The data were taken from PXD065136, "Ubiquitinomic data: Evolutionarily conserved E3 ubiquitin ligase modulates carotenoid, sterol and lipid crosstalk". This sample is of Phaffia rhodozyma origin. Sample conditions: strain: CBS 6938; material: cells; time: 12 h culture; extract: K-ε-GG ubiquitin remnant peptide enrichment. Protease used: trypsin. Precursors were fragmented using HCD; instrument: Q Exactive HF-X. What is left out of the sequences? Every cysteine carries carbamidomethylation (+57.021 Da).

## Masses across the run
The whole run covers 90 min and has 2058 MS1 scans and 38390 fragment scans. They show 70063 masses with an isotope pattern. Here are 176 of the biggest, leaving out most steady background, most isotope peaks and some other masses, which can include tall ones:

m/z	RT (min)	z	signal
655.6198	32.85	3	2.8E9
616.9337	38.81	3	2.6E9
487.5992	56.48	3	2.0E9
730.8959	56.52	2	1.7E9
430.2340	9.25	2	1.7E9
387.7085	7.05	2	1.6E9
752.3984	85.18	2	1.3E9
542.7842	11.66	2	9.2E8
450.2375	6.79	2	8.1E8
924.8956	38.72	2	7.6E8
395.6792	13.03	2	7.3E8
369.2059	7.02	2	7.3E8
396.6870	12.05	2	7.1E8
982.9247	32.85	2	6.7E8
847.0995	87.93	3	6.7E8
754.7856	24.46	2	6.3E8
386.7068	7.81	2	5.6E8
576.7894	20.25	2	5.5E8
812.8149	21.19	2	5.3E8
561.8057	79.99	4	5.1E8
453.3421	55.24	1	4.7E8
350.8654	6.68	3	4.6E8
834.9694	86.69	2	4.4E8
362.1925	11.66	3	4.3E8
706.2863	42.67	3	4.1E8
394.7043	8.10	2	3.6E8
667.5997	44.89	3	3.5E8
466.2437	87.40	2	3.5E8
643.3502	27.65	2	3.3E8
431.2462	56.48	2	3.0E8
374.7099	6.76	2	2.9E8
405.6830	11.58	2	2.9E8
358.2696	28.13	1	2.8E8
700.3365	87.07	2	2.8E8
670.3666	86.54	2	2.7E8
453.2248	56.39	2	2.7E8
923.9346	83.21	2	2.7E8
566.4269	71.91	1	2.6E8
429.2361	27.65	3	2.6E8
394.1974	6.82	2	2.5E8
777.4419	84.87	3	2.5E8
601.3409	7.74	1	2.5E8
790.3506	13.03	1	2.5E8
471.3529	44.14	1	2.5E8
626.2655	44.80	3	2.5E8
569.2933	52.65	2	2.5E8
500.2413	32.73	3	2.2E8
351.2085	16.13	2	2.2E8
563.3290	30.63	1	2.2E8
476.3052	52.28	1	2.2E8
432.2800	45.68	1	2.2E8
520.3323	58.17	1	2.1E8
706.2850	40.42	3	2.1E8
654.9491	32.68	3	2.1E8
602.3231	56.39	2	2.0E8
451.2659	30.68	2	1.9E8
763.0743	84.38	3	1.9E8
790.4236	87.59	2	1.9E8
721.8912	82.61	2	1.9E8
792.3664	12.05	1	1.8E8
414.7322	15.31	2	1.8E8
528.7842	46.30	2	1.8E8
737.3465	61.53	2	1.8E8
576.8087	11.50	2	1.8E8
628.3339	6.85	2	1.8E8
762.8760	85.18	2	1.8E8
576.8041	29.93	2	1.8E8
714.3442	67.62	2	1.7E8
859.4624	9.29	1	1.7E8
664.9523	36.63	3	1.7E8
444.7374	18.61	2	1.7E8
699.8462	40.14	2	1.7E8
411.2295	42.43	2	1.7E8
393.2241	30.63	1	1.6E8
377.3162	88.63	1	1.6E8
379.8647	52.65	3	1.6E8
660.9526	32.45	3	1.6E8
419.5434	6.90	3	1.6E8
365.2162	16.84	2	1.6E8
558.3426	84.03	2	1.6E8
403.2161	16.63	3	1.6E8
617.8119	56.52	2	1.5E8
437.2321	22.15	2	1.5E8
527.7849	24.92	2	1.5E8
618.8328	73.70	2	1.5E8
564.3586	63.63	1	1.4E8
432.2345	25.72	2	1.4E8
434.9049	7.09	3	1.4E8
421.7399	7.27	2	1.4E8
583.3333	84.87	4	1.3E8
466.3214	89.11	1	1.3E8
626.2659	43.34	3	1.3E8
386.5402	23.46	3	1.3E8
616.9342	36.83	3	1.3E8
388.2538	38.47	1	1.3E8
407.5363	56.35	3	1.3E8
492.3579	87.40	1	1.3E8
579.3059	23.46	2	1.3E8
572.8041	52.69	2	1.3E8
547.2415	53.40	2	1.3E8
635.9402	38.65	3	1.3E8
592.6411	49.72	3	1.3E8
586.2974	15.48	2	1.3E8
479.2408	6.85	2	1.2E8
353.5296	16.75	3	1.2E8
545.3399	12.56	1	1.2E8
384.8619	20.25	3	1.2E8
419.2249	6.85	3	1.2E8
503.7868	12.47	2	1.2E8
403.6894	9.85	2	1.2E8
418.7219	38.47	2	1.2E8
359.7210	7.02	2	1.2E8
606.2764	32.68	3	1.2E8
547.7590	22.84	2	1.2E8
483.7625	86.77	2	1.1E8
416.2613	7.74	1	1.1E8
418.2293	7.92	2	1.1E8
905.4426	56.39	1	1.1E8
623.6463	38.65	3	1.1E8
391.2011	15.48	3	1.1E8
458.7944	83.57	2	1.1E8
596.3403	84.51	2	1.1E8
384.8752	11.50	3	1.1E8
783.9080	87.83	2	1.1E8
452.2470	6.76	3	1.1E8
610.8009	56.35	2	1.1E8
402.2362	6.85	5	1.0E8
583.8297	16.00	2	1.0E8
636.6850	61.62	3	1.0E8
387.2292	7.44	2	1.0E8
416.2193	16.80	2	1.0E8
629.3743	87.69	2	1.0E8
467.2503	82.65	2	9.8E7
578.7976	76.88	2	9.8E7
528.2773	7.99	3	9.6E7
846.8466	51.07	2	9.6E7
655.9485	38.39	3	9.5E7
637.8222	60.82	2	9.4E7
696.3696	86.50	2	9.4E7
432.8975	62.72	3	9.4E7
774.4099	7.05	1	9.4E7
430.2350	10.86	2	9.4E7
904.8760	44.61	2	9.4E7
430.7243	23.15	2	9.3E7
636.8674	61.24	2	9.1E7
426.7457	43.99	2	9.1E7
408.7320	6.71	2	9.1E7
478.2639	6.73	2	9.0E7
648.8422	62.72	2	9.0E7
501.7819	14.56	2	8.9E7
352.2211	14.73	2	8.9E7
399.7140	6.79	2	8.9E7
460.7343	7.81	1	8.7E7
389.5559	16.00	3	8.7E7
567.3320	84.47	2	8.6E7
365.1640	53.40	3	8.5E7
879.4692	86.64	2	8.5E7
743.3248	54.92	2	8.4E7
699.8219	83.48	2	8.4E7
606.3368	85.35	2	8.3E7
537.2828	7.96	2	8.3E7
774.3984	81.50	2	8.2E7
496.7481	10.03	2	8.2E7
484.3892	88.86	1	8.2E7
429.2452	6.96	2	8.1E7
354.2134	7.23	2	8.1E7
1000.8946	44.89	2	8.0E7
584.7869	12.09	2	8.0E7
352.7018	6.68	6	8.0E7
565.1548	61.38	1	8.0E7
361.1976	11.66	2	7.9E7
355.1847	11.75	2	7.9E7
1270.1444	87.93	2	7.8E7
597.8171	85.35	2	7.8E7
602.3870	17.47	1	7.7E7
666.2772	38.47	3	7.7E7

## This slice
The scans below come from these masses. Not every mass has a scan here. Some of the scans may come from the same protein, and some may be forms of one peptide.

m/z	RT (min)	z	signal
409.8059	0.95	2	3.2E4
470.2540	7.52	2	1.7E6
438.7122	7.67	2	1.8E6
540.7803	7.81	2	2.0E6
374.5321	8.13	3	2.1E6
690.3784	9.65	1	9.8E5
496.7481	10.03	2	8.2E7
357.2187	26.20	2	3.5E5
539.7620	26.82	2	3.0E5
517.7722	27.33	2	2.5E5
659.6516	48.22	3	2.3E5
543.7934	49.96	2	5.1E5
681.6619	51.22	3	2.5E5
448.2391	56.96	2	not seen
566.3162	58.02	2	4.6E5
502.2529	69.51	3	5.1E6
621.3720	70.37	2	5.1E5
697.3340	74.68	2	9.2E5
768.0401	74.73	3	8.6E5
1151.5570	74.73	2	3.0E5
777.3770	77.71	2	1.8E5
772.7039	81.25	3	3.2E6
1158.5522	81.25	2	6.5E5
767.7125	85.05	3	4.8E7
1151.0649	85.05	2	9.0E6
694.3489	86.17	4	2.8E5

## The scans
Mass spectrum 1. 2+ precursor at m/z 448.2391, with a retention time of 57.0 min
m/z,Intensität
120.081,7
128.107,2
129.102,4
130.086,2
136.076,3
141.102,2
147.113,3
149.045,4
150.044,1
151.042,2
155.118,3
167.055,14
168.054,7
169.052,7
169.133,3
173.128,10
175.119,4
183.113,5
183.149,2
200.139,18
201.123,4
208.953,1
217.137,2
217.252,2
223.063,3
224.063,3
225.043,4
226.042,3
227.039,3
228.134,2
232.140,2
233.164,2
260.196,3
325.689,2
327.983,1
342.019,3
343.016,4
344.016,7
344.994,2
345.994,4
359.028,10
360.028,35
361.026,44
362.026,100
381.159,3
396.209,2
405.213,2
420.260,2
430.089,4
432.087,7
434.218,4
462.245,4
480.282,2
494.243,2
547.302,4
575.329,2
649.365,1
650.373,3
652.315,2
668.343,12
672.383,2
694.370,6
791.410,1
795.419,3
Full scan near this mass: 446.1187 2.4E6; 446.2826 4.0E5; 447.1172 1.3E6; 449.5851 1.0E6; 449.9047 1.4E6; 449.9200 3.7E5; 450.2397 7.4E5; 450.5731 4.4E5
Sequence: NIGMGYLK
Confidence in the match: strong
Could also be: -
From: Aminomethyltransferase (A0A0F7SR62, Phaffia rhodozyma)
Identified fragments:
ion	m/z
a2	200.14
y6	668.34
y1-H2O	129.10
y2	260.20
immonium Y	136.08
y1	147.11
y4	480.28
b2	228.13
y1-NH3	130.09

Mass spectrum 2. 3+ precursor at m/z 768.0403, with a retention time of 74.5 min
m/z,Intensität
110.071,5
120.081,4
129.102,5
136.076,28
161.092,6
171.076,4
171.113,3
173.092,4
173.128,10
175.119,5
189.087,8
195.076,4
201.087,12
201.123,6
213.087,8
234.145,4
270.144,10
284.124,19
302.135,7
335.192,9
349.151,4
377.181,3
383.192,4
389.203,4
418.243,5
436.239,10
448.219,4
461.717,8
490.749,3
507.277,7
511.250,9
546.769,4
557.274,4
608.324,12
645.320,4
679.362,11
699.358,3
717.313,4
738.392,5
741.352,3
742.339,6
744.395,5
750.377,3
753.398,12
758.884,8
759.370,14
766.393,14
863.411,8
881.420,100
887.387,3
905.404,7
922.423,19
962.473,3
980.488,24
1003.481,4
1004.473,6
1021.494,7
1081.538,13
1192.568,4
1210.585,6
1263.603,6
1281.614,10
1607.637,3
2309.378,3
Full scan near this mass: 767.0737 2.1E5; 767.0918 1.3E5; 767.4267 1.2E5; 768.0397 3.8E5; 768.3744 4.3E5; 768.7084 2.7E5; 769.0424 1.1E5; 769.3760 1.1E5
Sequence: TSVTNAANYVAETVN(deam)SATATTSK
Confidence in the match: very strong
Could also be: -
From: Glucose repressible protein 2 (grg2, Q9C1U5, Phaffia rhodozyma)
Identified fragments:
ion	m/z
y9	881.42
immonium Y	136.08
y10	980.49
AET-H2O internal	284.12
b9	922.42
b8	759.37
y8	766.39
y11	1081.54
AE internal	201.09
y6	608.32
y7	679.36
y4	436.24
y13	1281.61
VT-CO internal	173.13
b3-H2O	270.14
y3	335.19
b2	189.09
y9-H2O	863.41
y5	507.28
b10	1021.49
AET internal	302.14
b9-NH3	905.40
VT internal	201.12
y12	1210.59
y13-H2O	1263.60
b8-NH3	742.34
a2	161.09
b10-NH3	1004.47
y1-H2O	129.10
y2	234.15
y12-H2O	1192.57
b2-H2O	171.08
AT internal	173.09
b4	389.20
b7	645.32
ANYV internal	448.22
b10-H2O	1003.48
ANY internal	349.15
NYV internal	377.18
y10-H2O	962.47
VA internal	171.11
b8-H2O	741.35
y10++	490.75

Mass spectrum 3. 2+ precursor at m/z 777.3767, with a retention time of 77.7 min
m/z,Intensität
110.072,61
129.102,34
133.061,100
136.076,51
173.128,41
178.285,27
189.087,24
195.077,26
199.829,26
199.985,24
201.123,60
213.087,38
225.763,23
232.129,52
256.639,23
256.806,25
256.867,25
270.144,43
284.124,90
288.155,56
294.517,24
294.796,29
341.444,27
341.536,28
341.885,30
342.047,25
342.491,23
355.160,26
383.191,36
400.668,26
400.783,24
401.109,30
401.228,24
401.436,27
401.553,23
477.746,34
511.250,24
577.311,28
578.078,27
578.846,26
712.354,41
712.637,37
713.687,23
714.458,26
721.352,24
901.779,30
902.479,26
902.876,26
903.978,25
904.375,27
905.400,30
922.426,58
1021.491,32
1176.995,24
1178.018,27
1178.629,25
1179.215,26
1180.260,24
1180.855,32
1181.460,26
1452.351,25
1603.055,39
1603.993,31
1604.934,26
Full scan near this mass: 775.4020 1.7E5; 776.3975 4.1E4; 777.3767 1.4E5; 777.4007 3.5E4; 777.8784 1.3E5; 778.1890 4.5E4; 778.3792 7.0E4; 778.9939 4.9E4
Against scan 2, this peptide measures about 748.36 Da lighter. The peaks in common include that scan's b2, b9 and b10. Moved by the same mass: that scan's y9 to 133.06 (y1 here), y10 to 232.13 (y2 here).
Sequence: TSVTNAANYVAETVN
Confidence in the match: strong
Could also be: -
From: Glucose repressible protein 2 (grg2, Q9C1U5, Phaffia rhodozyma)
Identified fragments:
ion	m/z
y1	133.06
b9	922.43
b3	288.16
y2	232.13
immonium Y	136.08
b3-H2O	270.14
b10	1021.49
b9-NH3	905.40
b2	189.09

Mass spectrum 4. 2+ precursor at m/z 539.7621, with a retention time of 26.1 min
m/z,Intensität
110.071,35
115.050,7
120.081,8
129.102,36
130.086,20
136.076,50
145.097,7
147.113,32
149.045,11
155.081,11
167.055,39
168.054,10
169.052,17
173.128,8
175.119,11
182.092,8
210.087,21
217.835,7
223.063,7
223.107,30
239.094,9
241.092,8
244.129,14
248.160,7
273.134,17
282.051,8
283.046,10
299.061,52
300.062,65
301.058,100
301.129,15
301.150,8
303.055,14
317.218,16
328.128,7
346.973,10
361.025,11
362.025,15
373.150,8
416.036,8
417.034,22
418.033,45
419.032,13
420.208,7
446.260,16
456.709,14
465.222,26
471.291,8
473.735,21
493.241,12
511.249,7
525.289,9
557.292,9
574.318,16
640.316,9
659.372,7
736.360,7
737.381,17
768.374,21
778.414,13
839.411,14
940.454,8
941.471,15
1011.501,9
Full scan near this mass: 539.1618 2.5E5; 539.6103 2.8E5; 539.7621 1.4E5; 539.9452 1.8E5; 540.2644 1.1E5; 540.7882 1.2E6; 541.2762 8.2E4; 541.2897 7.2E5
Sequence: unknown

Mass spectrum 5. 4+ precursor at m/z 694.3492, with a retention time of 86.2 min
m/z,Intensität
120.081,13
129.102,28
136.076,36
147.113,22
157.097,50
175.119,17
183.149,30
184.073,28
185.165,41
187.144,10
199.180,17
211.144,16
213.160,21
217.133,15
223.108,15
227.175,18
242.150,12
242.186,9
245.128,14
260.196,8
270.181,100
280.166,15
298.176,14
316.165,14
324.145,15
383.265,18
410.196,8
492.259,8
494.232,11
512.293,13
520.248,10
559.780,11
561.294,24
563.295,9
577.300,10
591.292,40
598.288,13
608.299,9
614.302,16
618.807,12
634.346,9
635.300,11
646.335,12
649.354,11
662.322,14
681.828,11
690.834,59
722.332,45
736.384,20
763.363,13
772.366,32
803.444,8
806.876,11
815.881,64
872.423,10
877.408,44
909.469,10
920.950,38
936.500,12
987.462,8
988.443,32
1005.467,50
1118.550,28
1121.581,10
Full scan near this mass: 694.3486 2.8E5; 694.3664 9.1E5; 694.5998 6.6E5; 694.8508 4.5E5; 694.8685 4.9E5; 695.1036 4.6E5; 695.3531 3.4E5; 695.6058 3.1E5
Sequence: LVPFAGFAMPLSYGSDGGASLSHTHVR
Confidence in the match: very strong
Could also be: -
From: Aminomethyltransferase (A0A0F7SR62, Phaffia rhodozyma)
Identified fragments:
ion	m/z
y16++	815.88
y14++	690.83
a2	185.17
PFAGFA internal	591.29
y18++	920.95
immonium Y	136.08
y15++	772.37
y11++	561.29
b2	213.16
y6	736.38
y1	175.12
y18+++	614.30
PLS-H2O internal	280.17
PFA internal	316.17
y13++	662.32
PLS internal	298.18
y15-H2O++	763.36
y4	512.29
immonium F	120.08
y12++	618.81
y8	936.50
y16-H2O++	806.88
y14-H2O++	681.83
y5	649.35
y17++	872.42
y11	1121.58
b8	803.44

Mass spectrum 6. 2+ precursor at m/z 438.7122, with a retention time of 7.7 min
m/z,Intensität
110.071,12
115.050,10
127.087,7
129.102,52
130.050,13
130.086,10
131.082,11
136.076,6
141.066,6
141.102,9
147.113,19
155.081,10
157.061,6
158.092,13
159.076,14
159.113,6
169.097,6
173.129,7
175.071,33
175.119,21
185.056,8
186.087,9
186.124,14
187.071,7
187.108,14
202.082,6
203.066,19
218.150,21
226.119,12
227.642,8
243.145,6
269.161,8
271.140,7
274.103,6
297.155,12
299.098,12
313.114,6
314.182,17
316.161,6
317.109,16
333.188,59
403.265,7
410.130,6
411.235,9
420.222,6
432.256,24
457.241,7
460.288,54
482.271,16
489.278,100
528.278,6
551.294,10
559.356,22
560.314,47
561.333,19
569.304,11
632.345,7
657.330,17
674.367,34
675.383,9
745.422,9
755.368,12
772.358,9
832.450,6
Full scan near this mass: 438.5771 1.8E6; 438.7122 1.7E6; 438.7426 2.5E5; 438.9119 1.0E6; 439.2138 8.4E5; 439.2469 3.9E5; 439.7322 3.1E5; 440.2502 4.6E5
Sequence: DSNAGVGTR
Confidence in the match: very strong
Could also be: -
From: Glucose repressible protein 2 (grg2, Q9C1U5, Phaffia rhodozyma)
Identified fragments:
ion	m/z
y5	489.28
y3	333.19
y6	560.31
a2	175.07
y4	432.26
y1	175.12
b2	203.07
y7-NH3	657.33
b3	317.11
GT internal	159.08
y1-NH3	158.09
b3-H2O	299.10
GT-CO internal	131.08
NA internal	186.09
b2-H2O	185.06
SN internal	202.08
y3-NH3	316.16
GT-H2O internal	141.07

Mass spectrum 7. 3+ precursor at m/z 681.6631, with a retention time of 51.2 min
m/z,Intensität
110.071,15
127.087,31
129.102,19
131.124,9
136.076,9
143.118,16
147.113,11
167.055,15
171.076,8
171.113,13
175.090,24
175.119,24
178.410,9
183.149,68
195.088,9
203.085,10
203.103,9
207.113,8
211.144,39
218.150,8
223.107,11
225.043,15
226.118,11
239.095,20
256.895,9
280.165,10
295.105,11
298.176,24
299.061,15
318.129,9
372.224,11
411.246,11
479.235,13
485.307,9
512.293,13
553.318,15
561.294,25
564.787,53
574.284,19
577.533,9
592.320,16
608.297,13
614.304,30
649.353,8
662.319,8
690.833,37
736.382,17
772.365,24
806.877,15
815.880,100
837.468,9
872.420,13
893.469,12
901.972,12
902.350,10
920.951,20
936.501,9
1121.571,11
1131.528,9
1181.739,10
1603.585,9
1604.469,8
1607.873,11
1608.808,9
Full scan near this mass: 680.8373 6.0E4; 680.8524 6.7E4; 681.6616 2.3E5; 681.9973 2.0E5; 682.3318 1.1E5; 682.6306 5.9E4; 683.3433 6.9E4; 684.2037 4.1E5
Against scan 5, this peptide measures about 731.40 Da lighter. The peaks in common include that scan's y11++, y13++, y14++, y15++, y16++, y17++, y18++ and y18+++.
Sequence: AMPLSYGSDGGASLSHTHVR
Confidence in the match: very strong
Could also be: -
From: Aminomethyltransferase (A0A0F7SR62, Phaffia rhodozyma)
Identified fragments:
ion	m/z
y16++	815.88
y14++	690.83
y18+++	614.30
y11++	561.29
y15++	772.37
a2	175.09
PLS internal	298.18
y1	175.12
y18++	920.95
y6	736.38
immonium H	110.07
y16-H2O++	806.88
y17++	872.42
y4	512.29
y11	1121.57
y3	411.25
b2	203.09
PLS-H2O internal	280.17
y8	936.50
immonium Y	136.08
y5	649.35
y13++	662.32

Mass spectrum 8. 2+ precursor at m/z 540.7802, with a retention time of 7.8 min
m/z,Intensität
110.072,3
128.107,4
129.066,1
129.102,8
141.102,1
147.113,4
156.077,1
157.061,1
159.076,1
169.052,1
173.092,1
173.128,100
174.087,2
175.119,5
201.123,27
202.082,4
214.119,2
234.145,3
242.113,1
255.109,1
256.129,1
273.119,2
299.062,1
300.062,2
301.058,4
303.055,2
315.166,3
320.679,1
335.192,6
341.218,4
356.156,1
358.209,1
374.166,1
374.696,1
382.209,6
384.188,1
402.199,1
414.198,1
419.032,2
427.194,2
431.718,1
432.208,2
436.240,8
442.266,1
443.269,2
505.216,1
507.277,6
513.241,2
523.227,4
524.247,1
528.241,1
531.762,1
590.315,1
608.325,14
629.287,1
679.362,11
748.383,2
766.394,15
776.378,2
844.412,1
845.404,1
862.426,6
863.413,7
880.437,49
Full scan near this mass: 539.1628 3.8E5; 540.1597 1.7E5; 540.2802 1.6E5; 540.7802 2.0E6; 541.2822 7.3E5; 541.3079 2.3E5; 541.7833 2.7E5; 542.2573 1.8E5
Relative to scan 2, the neutral mass is about 1221.55 Da lighter. Shared peaks include scan 2's y2, y3, y4, y5, y6, y7 and y8.
Sequence: TVNSATATTSK
Confidence in the match: very strong
Could also be: -
From: Glucose repressible protein 2 (grg2, Q9C1U5, Phaffia rhodozyma)
Identified fragments:
ion	m/z
a2	173.13
y9	880.44
b2	201.12
y8	766.39
y6	608.33
y7	679.36
y4	436.24
y1-H2O	129.10
y9-NH3	863.41
y3	335.19
y9-H2O	862.43
y5	507.28
NS internal	202.08
y1	147.11
b3	315.17
y2	234.15
NS-CO internal	174.09
NSA internal	273.12
VN internal	214.12
y8-H2O	748.38
y9-NH3++	432.21
SA internal	159.08
y9-H2O++	431.72
NSAT internal	374.17
y6-H2O	590.32
b4-H2O	384.19
NSA-H2O internal	255.11
y8-H2O++	374.70
b4	402.20
AT internal	173.09

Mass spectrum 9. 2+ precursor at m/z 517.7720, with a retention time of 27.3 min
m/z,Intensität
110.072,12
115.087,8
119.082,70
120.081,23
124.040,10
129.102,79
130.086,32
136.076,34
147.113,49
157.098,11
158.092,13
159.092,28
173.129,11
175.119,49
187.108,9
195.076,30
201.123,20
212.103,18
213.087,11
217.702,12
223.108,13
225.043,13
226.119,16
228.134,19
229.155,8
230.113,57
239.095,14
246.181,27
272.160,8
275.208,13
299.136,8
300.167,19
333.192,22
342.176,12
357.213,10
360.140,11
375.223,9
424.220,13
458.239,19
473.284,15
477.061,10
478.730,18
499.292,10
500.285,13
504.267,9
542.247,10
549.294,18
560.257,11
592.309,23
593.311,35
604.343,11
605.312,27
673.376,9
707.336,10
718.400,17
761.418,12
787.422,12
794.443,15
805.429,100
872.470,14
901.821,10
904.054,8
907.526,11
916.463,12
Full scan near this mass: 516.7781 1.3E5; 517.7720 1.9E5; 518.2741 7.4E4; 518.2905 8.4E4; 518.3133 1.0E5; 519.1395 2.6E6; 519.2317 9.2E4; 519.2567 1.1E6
Sequence: TQSLTEEVK
Confidence in the match: very strong
Could also be: -
From: Nonsense-mediated mRNA decay 2 protein (A0A0F7SMI2, Phaffia rhodozyma)
Identified fragments:
ion	m/z
y7	805.43
y1-H2O	129.10
b2	230.11
y1	147.11
y1-NH3	130.09
y2	246.18
y5	605.31
y8-H2O++	458.24
b2-H2O	212.10
y6	718.40
y8-NH3	916.46
y7-H2O	787.42
b2-NH3	213.09
TEE internal	360.14
y3-H2O	357.21
y3	375.22
y4	504.27
y2-NH3	229.16
b3-H2O	299.14

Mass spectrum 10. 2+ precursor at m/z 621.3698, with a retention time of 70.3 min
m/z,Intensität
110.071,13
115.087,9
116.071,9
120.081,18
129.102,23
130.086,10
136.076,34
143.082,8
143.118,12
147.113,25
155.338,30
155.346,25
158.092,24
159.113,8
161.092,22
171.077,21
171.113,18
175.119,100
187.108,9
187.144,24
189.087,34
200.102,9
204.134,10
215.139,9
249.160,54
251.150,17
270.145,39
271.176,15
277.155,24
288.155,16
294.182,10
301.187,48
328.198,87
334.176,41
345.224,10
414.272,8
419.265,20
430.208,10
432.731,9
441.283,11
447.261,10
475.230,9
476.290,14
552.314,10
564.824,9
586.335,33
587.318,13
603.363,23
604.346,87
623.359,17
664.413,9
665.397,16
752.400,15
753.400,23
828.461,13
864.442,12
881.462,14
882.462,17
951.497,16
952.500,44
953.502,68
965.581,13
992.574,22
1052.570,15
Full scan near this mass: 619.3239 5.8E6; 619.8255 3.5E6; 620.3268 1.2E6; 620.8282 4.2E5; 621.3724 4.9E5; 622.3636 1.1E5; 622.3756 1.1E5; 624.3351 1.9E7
Sequence: LYTSLHLLPGK
Confidence in the match: strong
Could also be: -
From: Pre-rRNA-processing protein RIX1 (A0A0F7SSB5, Phaffia rhodozyma)
Identified fragments:
ion	m/z
a2	249.16
y3	301.19
immonium Y	136.08
y1	147.11
b2	277.16
y1-H2O	129.10
y9	965.58
immonium H	110.07
b7	828.46
y1-NH3	130.09
y2	204.13
y10++	564.82
y2-NH3	187.11
y6	664.41
y4	414.27

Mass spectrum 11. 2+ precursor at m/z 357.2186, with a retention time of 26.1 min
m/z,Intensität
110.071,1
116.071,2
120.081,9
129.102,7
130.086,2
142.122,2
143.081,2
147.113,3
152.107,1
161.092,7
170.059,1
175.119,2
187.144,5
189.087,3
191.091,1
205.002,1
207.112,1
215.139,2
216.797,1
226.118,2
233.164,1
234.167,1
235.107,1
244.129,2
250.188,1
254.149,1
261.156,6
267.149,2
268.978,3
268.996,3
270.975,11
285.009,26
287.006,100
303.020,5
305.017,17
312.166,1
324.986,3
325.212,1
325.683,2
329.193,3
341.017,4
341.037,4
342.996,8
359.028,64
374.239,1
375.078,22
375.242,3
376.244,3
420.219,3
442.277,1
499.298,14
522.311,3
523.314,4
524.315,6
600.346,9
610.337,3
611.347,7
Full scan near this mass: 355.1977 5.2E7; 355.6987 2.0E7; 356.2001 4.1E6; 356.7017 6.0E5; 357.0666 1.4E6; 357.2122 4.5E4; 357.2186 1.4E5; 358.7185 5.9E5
Sequence: LTGLGPR
Confidence in the match: strong
Could also be: -
From: Aminomethyltransferase (A0A0F7SR62, Phaffia rhodozyma)
Identified fragments:
ion	m/z
y5	499.30
y6	600.35
a2	187.14
y3	329.19
b2	215.14
y1	175.12
y4	442.28
b3-H2O	254.15
y3-NH3	312.17

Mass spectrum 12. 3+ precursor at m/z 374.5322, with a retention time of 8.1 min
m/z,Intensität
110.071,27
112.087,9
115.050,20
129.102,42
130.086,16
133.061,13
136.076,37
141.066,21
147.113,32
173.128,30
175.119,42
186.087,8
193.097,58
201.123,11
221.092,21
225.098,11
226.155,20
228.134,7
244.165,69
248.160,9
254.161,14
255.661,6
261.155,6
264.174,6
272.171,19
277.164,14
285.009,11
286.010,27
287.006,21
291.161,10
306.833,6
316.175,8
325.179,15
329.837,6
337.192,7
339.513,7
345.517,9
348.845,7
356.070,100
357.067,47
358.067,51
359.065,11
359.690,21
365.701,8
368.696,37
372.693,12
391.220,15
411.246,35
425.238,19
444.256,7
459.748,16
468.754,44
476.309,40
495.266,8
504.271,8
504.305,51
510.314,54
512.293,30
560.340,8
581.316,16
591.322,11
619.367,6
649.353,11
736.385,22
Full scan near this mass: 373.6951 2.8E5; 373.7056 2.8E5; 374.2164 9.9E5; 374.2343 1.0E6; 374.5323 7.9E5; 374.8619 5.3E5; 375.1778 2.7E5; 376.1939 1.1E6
Against scan 7, the neutral mass is about 921.39 Da lighter. Recurring here: that scan's y1, y3, y4, y5 and y6.
Sequence: GGASLSHTHVR
Confidence in the match: very strong
Could also be: -
From: Aminomethyltransferase (A0A0F7SR62, Phaffia rhodozyma)
Identified fragments:
ion	m/z
y8++	468.75
y1	175.12
y6++	368.70
y3	411.25
y4	512.29
immonium H	110.07
y6	736.39
y6-H2O++	359.69
b2	115.05
y7++	425.24
y8-H2O++	459.75
y5++	325.18
y5	649.35
immonium R-NH3	112.09
y5-H2O++	316.18
b3	186.09
y9++	504.27
y4-NH3	495.27

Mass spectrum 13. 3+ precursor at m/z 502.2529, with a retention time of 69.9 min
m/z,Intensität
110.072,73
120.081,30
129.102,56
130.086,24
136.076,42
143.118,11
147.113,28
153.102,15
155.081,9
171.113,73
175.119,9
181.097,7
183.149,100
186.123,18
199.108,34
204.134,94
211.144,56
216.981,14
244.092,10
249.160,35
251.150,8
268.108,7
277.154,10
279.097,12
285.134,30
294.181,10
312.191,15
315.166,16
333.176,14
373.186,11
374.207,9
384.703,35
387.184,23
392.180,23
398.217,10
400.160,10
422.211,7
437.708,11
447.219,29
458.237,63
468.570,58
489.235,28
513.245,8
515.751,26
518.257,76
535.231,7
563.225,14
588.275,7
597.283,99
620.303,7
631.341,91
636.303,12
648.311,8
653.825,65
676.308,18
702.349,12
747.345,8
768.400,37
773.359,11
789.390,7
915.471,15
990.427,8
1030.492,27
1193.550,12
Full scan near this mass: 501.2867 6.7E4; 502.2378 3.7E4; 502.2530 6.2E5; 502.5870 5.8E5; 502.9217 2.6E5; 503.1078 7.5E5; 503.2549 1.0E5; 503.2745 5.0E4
Sequence: TPLYDFHLANEGK
Confidence in the match: very strong
Could also be: -
From: Aminomethyltransferase (A0A0F7SR62, Phaffia rhodozyma)
Identified fragments:
ion	m/z
PL-CO internal	183.15
y10++	597.28
y2	204.13
y6	631.34
y5	518.26
a2	171.11
immonium H	110.07
y11++	653.83
y8++	458.24
y12+++	468.57
PL internal	211.14
y1-H2O	129.10
immonium Y	136.08
y7	768.40
y7++	384.70
LY-CO internal	249.16
b2	199.11
immonium F	120.08
FH internal	285.13
y4	447.22
PLYD internal	489.24
y1	147.11
y9	1030.49
y9++	515.75
y1-NH3	130.09
LYD internal	392.18
y2-H2O	186.12
y3-H2O	315.17
y8	915.47
b3	312.19
y3	333.18
YDFH internal	563.23
y10	1193.55
y12++	702.35
YD internal	279.10
PLYDF internal	636.30
PLYDFH internal	773.36
b7++	437.71
FHL internal	398.22
NE internal	244.09
DFH internal	400.16
LY internal	277.15
b3-H2O	294.18
PLY internal	374.21
HL internal	251.15
DFHL internal	513.25
y10-H2O++	588.28
b2-H2O	181.10

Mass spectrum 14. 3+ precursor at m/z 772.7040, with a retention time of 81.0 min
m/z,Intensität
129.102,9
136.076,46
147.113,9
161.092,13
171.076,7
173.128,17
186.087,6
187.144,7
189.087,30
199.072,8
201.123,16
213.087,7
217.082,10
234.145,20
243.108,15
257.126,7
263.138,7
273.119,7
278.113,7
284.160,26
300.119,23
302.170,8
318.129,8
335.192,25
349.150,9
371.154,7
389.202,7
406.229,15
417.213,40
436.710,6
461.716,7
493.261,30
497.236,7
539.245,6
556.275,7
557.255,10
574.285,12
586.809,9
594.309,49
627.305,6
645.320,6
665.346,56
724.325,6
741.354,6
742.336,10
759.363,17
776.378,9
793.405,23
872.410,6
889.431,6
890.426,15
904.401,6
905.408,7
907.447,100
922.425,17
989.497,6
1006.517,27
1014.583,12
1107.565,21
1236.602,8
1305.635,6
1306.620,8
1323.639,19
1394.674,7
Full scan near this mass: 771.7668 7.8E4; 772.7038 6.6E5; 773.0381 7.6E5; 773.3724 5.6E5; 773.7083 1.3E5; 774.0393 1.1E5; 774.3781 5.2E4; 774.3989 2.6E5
Sequence: TSISNAANYASETVNQATSATSK
Confidence in the match: very strong
Could also be: -
From: a variant or close relative of Glucose repressible protein 2 (grg2, Q9C1U5, Phaffia rhodozyma)
Identified fragments:
ion	m/z
y9	907.45
y7	665.35
y6	594.31
immonium Y	136.08
b2	189.09
y5	493.26
y10	1006.52
b3-H2O	284.16
y3	335.19
SET-H2O internal	300.12
y8	793.41
y11	1107.57
y2	234.15
y13	1323.64
b8	759.36
b9	922.43
SI-CO internal	173.13
SI internal	201.12
NQ internal	243.11
y9-NH3	890.43
y4	406.23
a2	161.09
b6	574.29
b6-NH3	557.26
b8-NH3	742.34
SE internal	217.08
y1-H2O	129.10
y1	147.11
ANY internal	349.15
y8-NH3	776.38
b3	302.17
y13-NH3	1306.62
SET internal	318.13
y12	1236.60
SE-H2O internal	199.07
NY internal	278.11
b6-H2O	556.28
b2-H2O	171.08
b4	389.20
SNA internal	273.12
y14	1394.67
b9-NH3	905.41
NAA internal	257.13
b8-H2O	741.35
y13-H2O	1305.64
b7	645.32
y10-NH3	989.50
NA internal	186.09
y9-H2O	889.43
b7-H2O	627.31

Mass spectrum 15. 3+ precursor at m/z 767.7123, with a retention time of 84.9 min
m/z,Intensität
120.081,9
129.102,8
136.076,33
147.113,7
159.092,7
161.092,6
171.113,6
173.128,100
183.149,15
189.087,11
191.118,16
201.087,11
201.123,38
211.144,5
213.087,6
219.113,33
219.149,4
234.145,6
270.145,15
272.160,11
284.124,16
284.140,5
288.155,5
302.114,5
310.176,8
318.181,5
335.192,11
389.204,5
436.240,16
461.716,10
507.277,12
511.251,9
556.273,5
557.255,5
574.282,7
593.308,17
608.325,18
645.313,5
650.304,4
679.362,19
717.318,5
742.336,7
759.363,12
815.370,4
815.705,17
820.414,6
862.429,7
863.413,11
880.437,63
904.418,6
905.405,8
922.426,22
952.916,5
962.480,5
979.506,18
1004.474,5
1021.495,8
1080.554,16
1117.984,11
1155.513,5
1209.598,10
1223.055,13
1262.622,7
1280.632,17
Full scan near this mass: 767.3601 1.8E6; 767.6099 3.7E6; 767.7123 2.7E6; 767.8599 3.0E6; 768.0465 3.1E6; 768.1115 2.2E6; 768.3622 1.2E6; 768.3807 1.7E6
Against scan 2, this peptide measures about 0.98 Da lighter. Recurring here: scan 2's b9, b10, y2, y3, y4, y5, y6 and y7. Shifted by that mass: that scan's y9 to 880.44, y10 to 979.51, y11 to 1080.55, y12 to 1209.60, y13 to 1280.63.
Sequence: TSVTNAANYVAETVNSATATTSK
Confidence in the match: very strong
Could also be: -
From: Glucose repressible protein 2 (grg2, Q9C1U5, Phaffia rhodozyma)
Identified fragments:
ion	m/z
VT-CO internal	173.13
y9	880.44
VT internal	201.12
immonium Y	136.08
b9	922.43
y7	679.36
y6	608.33
y10	979.51
y13	1280.63
y4	436.24
y11	1080.55
b3-H2O	270.15
b8	759.36
y5	507.28
AE internal	201.09
y9-NH3	863.41
y3	335.19
b2	189.09
y12	1209.60
y1-H2O	129.10
b9-NH3	905.41
b10	1021.50
y1	147.11
y9-H2O	862.43
b8-NH3	742.34
y13-H2O	1262.62
b6	574.28
y2	234.15
VA internal	171.11
b9-H2O	904.42
a2	161.09
b4	389.20
b6-NH3	557.26
b10-NH3	1004.47
b6-H2O	556.27
b3	288.16
y10-NH3	962.48

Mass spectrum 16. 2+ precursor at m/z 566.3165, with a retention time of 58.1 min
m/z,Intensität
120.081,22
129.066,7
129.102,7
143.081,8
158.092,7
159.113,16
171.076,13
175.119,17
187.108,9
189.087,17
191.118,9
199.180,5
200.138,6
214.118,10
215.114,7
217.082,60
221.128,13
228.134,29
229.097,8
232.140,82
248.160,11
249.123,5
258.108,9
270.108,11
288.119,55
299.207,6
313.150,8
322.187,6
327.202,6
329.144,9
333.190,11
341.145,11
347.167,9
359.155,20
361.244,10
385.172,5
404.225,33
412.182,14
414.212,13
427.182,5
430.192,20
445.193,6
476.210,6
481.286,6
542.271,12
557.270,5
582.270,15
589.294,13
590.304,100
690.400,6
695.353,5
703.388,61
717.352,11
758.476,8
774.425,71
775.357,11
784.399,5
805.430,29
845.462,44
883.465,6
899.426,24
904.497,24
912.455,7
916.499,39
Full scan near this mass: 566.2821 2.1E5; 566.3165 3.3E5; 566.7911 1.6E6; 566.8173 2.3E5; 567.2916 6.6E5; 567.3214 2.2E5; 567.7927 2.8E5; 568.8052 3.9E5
Sequence: GGIVDDTIITK
Confidence in the match: strong
Could also be: -
From: Aminomethyltransferase (A0A0F7SR62, Phaffia rhodozyma)
Identified fragments:
ion	m/z
b3	228.13
y7	805.43
y8	904.50
y2	248.16
y3	361.24
y1-H2O	129.10
a4	299.21
a3	200.14
y6	690.40
b4	327.20
Likely co-fragmented peptide: TDAAAIWATGR/2 at m/z 566.79, with y1 175.12, b2 217.08, y2 232.14, b3 288.12, y3 333.19, b4 359.16, y4 404.23, b5 430.19, y5 590.30, y6 703.39, y7 774.43, y8 845.46, y9 916.50

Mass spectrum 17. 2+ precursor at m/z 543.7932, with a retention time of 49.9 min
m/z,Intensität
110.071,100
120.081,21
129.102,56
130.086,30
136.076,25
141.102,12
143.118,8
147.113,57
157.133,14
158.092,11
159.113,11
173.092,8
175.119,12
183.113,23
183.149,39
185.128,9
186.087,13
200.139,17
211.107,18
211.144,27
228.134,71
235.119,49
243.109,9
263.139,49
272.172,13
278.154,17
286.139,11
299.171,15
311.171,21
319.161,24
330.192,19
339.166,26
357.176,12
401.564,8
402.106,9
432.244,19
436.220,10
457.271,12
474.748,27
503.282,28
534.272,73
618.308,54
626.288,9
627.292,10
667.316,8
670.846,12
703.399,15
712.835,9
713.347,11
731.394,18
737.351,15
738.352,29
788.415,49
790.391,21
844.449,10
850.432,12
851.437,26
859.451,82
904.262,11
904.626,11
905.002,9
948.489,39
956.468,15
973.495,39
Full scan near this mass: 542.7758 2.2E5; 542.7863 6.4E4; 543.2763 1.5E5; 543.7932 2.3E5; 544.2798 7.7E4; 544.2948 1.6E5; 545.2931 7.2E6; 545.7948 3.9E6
Sequence: INAGIDALGDK
Confidence in the match: very strong
Could also be: -
From: Glucose repressible protein 2 (grg2, Q9C1U5, Phaffia rhodozyma)
Identified fragments:
ion	m/z
y9	859.45
b2	228.13
y1	147.11
y1-H2O	129.10
y6	618.31
y8	788.42
y10	973.50
y1-NH3	130.09
y5	503.28
b4-NH3	339.17
y3	319.16
y4	432.24
b2-NH3	211.11
y7	731.39
a2	200.14
b3	299.17
y10-NH3	956.47
AGID internal	357.18
GID internal	286.14
NAG internal	243.11

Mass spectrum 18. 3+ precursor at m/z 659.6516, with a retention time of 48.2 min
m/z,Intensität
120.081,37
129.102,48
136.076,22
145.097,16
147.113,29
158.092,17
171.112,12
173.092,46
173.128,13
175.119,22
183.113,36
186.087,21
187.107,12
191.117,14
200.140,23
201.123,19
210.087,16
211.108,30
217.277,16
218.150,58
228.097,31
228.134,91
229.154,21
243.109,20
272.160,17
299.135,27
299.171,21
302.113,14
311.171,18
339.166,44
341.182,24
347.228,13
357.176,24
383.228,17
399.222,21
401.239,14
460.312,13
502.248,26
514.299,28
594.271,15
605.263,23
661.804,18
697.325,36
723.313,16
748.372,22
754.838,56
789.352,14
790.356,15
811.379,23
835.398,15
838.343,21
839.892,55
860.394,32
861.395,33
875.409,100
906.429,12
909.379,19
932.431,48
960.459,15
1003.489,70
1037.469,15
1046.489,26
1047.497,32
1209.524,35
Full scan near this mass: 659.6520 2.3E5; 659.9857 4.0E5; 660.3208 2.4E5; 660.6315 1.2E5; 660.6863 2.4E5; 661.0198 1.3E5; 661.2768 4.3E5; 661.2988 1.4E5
Against scan 17, this peptide measures about 890.36 Da heavier. Recurring here: that scan's b2, b3 and y1. Shifted by that mass: scan 17's y3 to 1209.52 (y12 here).
Sequence: INAGIDALGDKADESSSDAK
Confidence in the match: very strong
Could also be: -
From: Glucose repressible protein 2 (grg2, Q9C1U5, Phaffia rhodozyma)
Identified fragments:
ion	m/z
y18++	875.41
b2	228.13
y2	218.15
y15++	754.84
y17++	839.89
y1-H2O	129.10
y19++	932.43
b4-NH3	339.17
y14++	697.33
y12	1209.52
b2-NH3	211.11
y1	147.11
AGID internal	357.18
y12++	605.26
y16++	811.38
a2	200.14
b3	299.17
y8	838.34
NA internal	186.09
NAG internal	243.11
y9	909.38
y2-NH3	201.12
y13++	661.80
NA-CO internal	158.09
y7	723.31
y6	594.27
y10	1037.47
GI internal	171.11

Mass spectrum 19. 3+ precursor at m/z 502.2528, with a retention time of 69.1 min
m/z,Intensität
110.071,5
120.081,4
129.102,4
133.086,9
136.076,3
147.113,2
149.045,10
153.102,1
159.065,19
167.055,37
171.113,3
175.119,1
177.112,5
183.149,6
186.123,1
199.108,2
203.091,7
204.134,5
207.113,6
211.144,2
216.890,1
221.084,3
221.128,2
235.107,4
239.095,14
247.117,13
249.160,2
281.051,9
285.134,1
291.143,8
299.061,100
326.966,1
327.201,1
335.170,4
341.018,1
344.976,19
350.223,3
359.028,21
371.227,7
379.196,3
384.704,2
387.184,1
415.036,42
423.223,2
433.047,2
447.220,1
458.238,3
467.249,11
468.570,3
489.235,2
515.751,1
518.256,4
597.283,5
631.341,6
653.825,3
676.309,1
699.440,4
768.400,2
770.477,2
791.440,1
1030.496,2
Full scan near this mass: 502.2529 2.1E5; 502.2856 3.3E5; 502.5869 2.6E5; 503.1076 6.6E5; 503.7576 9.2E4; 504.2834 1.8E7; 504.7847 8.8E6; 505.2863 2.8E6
The same precursor as scan 13. The peaks in common include scan 13's y7, y7++, y8++, y9, y9++, y10++, y11++ and y12+++.
Sequence: TPLYDFHLANEGK
Confidence in the match: strong
Could also be: -
From: Aminomethyltransferase (A0A0F7SR62, Phaffia rhodozyma)
Identified fragments:
ion	m/z
y6	631.34
y10++	597.28
immonium H	110.07
y2	204.13
immonium F	120.08
y5	518.26
y1-H2O	129.10
a2	171.11
y11++	653.83
y12+++	468.57
immonium Y	136.08
y8++	458.24
y1	147.11
b2	199.11
y7++	384.70
y7	768.40
y9	1030.50
y9++	515.75
y4	447.22
y2-H2O	186.12

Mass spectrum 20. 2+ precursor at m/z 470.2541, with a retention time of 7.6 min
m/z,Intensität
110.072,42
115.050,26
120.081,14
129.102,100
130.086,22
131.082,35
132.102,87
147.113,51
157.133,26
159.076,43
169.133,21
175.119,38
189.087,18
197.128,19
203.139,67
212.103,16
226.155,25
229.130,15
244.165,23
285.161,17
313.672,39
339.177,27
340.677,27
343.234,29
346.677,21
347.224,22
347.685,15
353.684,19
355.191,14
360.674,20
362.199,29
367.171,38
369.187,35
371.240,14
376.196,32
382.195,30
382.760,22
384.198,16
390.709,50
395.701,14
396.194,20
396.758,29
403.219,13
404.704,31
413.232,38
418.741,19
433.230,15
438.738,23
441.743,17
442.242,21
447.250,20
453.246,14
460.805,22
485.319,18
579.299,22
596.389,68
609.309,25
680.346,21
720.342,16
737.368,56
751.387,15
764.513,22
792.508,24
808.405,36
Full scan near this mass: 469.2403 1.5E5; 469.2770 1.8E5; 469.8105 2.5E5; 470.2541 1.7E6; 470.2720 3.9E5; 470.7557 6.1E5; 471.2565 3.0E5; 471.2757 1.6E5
Sequence: ASAHK(gg)QAI
Confidence in the match: very strong
Could also be: -
From: Glucose repressible protein 2 (grg2, Q9C1U5, Phaffia rhodozyma)
Identified fragments:
ion	m/z
y1	132.10
y2	203.14
b6	737.37
b2	159.08
immonium H	110.07
b4	367.17
b7	808.41
b6++	369.19
a2	131.08
b7++	404.70
a4	339.18
b5	609.31
AHK(gg)Q internal	579.30
K(gg)QA internal	442.24
b7-NH3++	396.19
b6-NH3++	360.67
b6-NH3	720.34
b3-H2O	212.10
b7-H2O++	395.70

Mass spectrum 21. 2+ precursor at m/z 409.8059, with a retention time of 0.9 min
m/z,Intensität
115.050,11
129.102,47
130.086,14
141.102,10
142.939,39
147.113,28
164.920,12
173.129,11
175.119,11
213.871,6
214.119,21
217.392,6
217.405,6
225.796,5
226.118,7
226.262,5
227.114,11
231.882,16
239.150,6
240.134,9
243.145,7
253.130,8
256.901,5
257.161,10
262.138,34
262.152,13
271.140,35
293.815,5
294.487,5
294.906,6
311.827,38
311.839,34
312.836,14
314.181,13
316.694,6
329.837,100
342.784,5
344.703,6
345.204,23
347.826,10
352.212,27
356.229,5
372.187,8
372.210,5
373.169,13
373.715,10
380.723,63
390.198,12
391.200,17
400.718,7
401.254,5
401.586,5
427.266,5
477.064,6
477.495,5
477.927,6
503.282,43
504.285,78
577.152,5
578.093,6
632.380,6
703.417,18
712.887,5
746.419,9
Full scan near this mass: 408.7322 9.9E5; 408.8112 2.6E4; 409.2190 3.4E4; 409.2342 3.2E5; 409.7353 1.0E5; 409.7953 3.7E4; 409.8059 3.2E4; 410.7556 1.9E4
Sequence: not identified

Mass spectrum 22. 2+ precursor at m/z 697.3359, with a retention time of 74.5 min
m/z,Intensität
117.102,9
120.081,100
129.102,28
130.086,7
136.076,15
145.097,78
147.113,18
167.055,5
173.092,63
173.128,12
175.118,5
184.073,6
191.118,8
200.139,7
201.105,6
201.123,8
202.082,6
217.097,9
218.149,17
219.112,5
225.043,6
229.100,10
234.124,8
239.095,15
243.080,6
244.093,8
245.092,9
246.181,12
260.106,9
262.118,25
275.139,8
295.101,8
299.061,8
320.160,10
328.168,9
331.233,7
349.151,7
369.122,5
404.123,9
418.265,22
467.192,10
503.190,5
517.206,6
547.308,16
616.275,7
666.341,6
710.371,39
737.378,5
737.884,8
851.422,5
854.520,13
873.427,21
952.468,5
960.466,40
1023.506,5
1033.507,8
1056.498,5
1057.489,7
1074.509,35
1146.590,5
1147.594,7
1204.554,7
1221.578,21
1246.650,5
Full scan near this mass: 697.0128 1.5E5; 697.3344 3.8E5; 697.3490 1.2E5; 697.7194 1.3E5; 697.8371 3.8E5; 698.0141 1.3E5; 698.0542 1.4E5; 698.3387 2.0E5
Sequence: TAFNSYYESLAK
Confidence in the match: very strong
Could also be: -
From: Nonsense-mediated mRNA decay 2 protein (A0A0F7SMI2, Phaffia rhodozyma)
Identified fragments:
ion	m/z
immonium F	120.08
a2	145.10
b2	173.09
y8	960.47
y6	710.37
y9	1074.51
y1-H2O	129.10
FN internal	262.12
y4	418.27
y10	1221.58
y7	873.43
y1	147.11
y2	218.15
y5	547.31
immonium Y	136.08
b3	320.16
AF-CO internal	191.12
y2-NH3	201.12
FN-CO internal	234.12
y10-NH3	1204.55
FNS internal	349.15
y9-NH3	1057.49
y1-NH3	130.09
y3	331.23
y2-H2O	200.14
NS internal	202.08
NS-H2O internal	184.07
y9-H2O	1056.50
AF internal	219.11

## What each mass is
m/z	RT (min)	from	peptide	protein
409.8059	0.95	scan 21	unknown	-
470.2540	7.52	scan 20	ASAHK(gg)QAI	grg2
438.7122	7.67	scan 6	DSNAGVGTR	grg2
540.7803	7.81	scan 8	TVNSATATTSK	grg2
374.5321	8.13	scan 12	GGASLSHTHVR	Aminomethyltransferase (A0A0F7SR62)
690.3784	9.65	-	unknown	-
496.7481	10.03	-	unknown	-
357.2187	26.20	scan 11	LTGLGPR	Aminomethyltransferase (A0A0F7SR62)
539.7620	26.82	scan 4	unknown	-
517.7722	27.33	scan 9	TQSLTEEVK	Nonsense-mediated mRNA decay 2 protein (A0A0F7SMI2)
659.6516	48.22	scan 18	INAGIDALGDKADESSSDAK	grg2
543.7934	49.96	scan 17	INAGIDALGDK	grg2
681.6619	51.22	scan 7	AMPLSYGSDGGASLSHTHVR	Aminomethyltransferase (A0A0F7SR62)
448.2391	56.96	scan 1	NIGMGYLK	Aminomethyltransferase (A0A0F7SR62)
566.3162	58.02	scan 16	GGIVDDTIITK	Aminomethyltransferase (A0A0F7SR62)
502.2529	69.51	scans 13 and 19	TPLYDFHLANEGK	Aminomethyltransferase (A0A0F7SR62)
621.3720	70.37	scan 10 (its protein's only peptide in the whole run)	LYTSLHLLPGK	Pre-rRNA-processing protein RIX1 (A0A0F7SSB5) (rests on one peptide)
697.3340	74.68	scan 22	TAFNSYYESLAK	Nonsense-mediated mRNA decay 2 protein (A0A0F7SMI2)
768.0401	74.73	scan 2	TSVTNAANYVAETVN(deam)SATATTSK	grg2
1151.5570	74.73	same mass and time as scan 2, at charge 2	TSVTNAANYVAETVN(deam)SATATTSK	grg2
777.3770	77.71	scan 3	TSVTNAANYVAETVN	grg2
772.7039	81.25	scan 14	TSISNAANYASETVNQATSATSK	a variant or close relative of grg2
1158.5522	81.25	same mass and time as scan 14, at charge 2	TSISNAANYASETVNQATSATSK	a variant or close relative of grg2
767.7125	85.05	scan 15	TSVTNAANYVAETVNSATATTSK	grg2
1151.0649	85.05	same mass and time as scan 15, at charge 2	TSVTNAANYVAETVNSATATTSK	grg2
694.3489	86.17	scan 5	LVPFAGFAMPLSYGSDGGASLSHTHVR	Aminomethyltransferase (A0A0F7SR62)

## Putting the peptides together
- Scans 1, 5, 7, 11, 12, 13, 16 and 19: 7 peptides of Aminomethyltransferase (A0A0F7SR62, Phaffia rhodozyma). These scans cover residues 48-87, 138-148, 271-277 and 387-394 of its 431 residues.
- Scans 2, 3, 6, 8, 14, 15, 17, 18 and 20: 8 peptides of Glucose repressible protein 2 (grg2, Q9C1U5, Phaffia rhodozyma) or of its close relatives.
- Scans 9 and 22: 2 peptides of Nonsense-mediated mRNA decay 2 protein (A0A0F7SMI2, Phaffia rhodozyma). These scans cover residues 241-249 and 273-284 of its 1155 residues.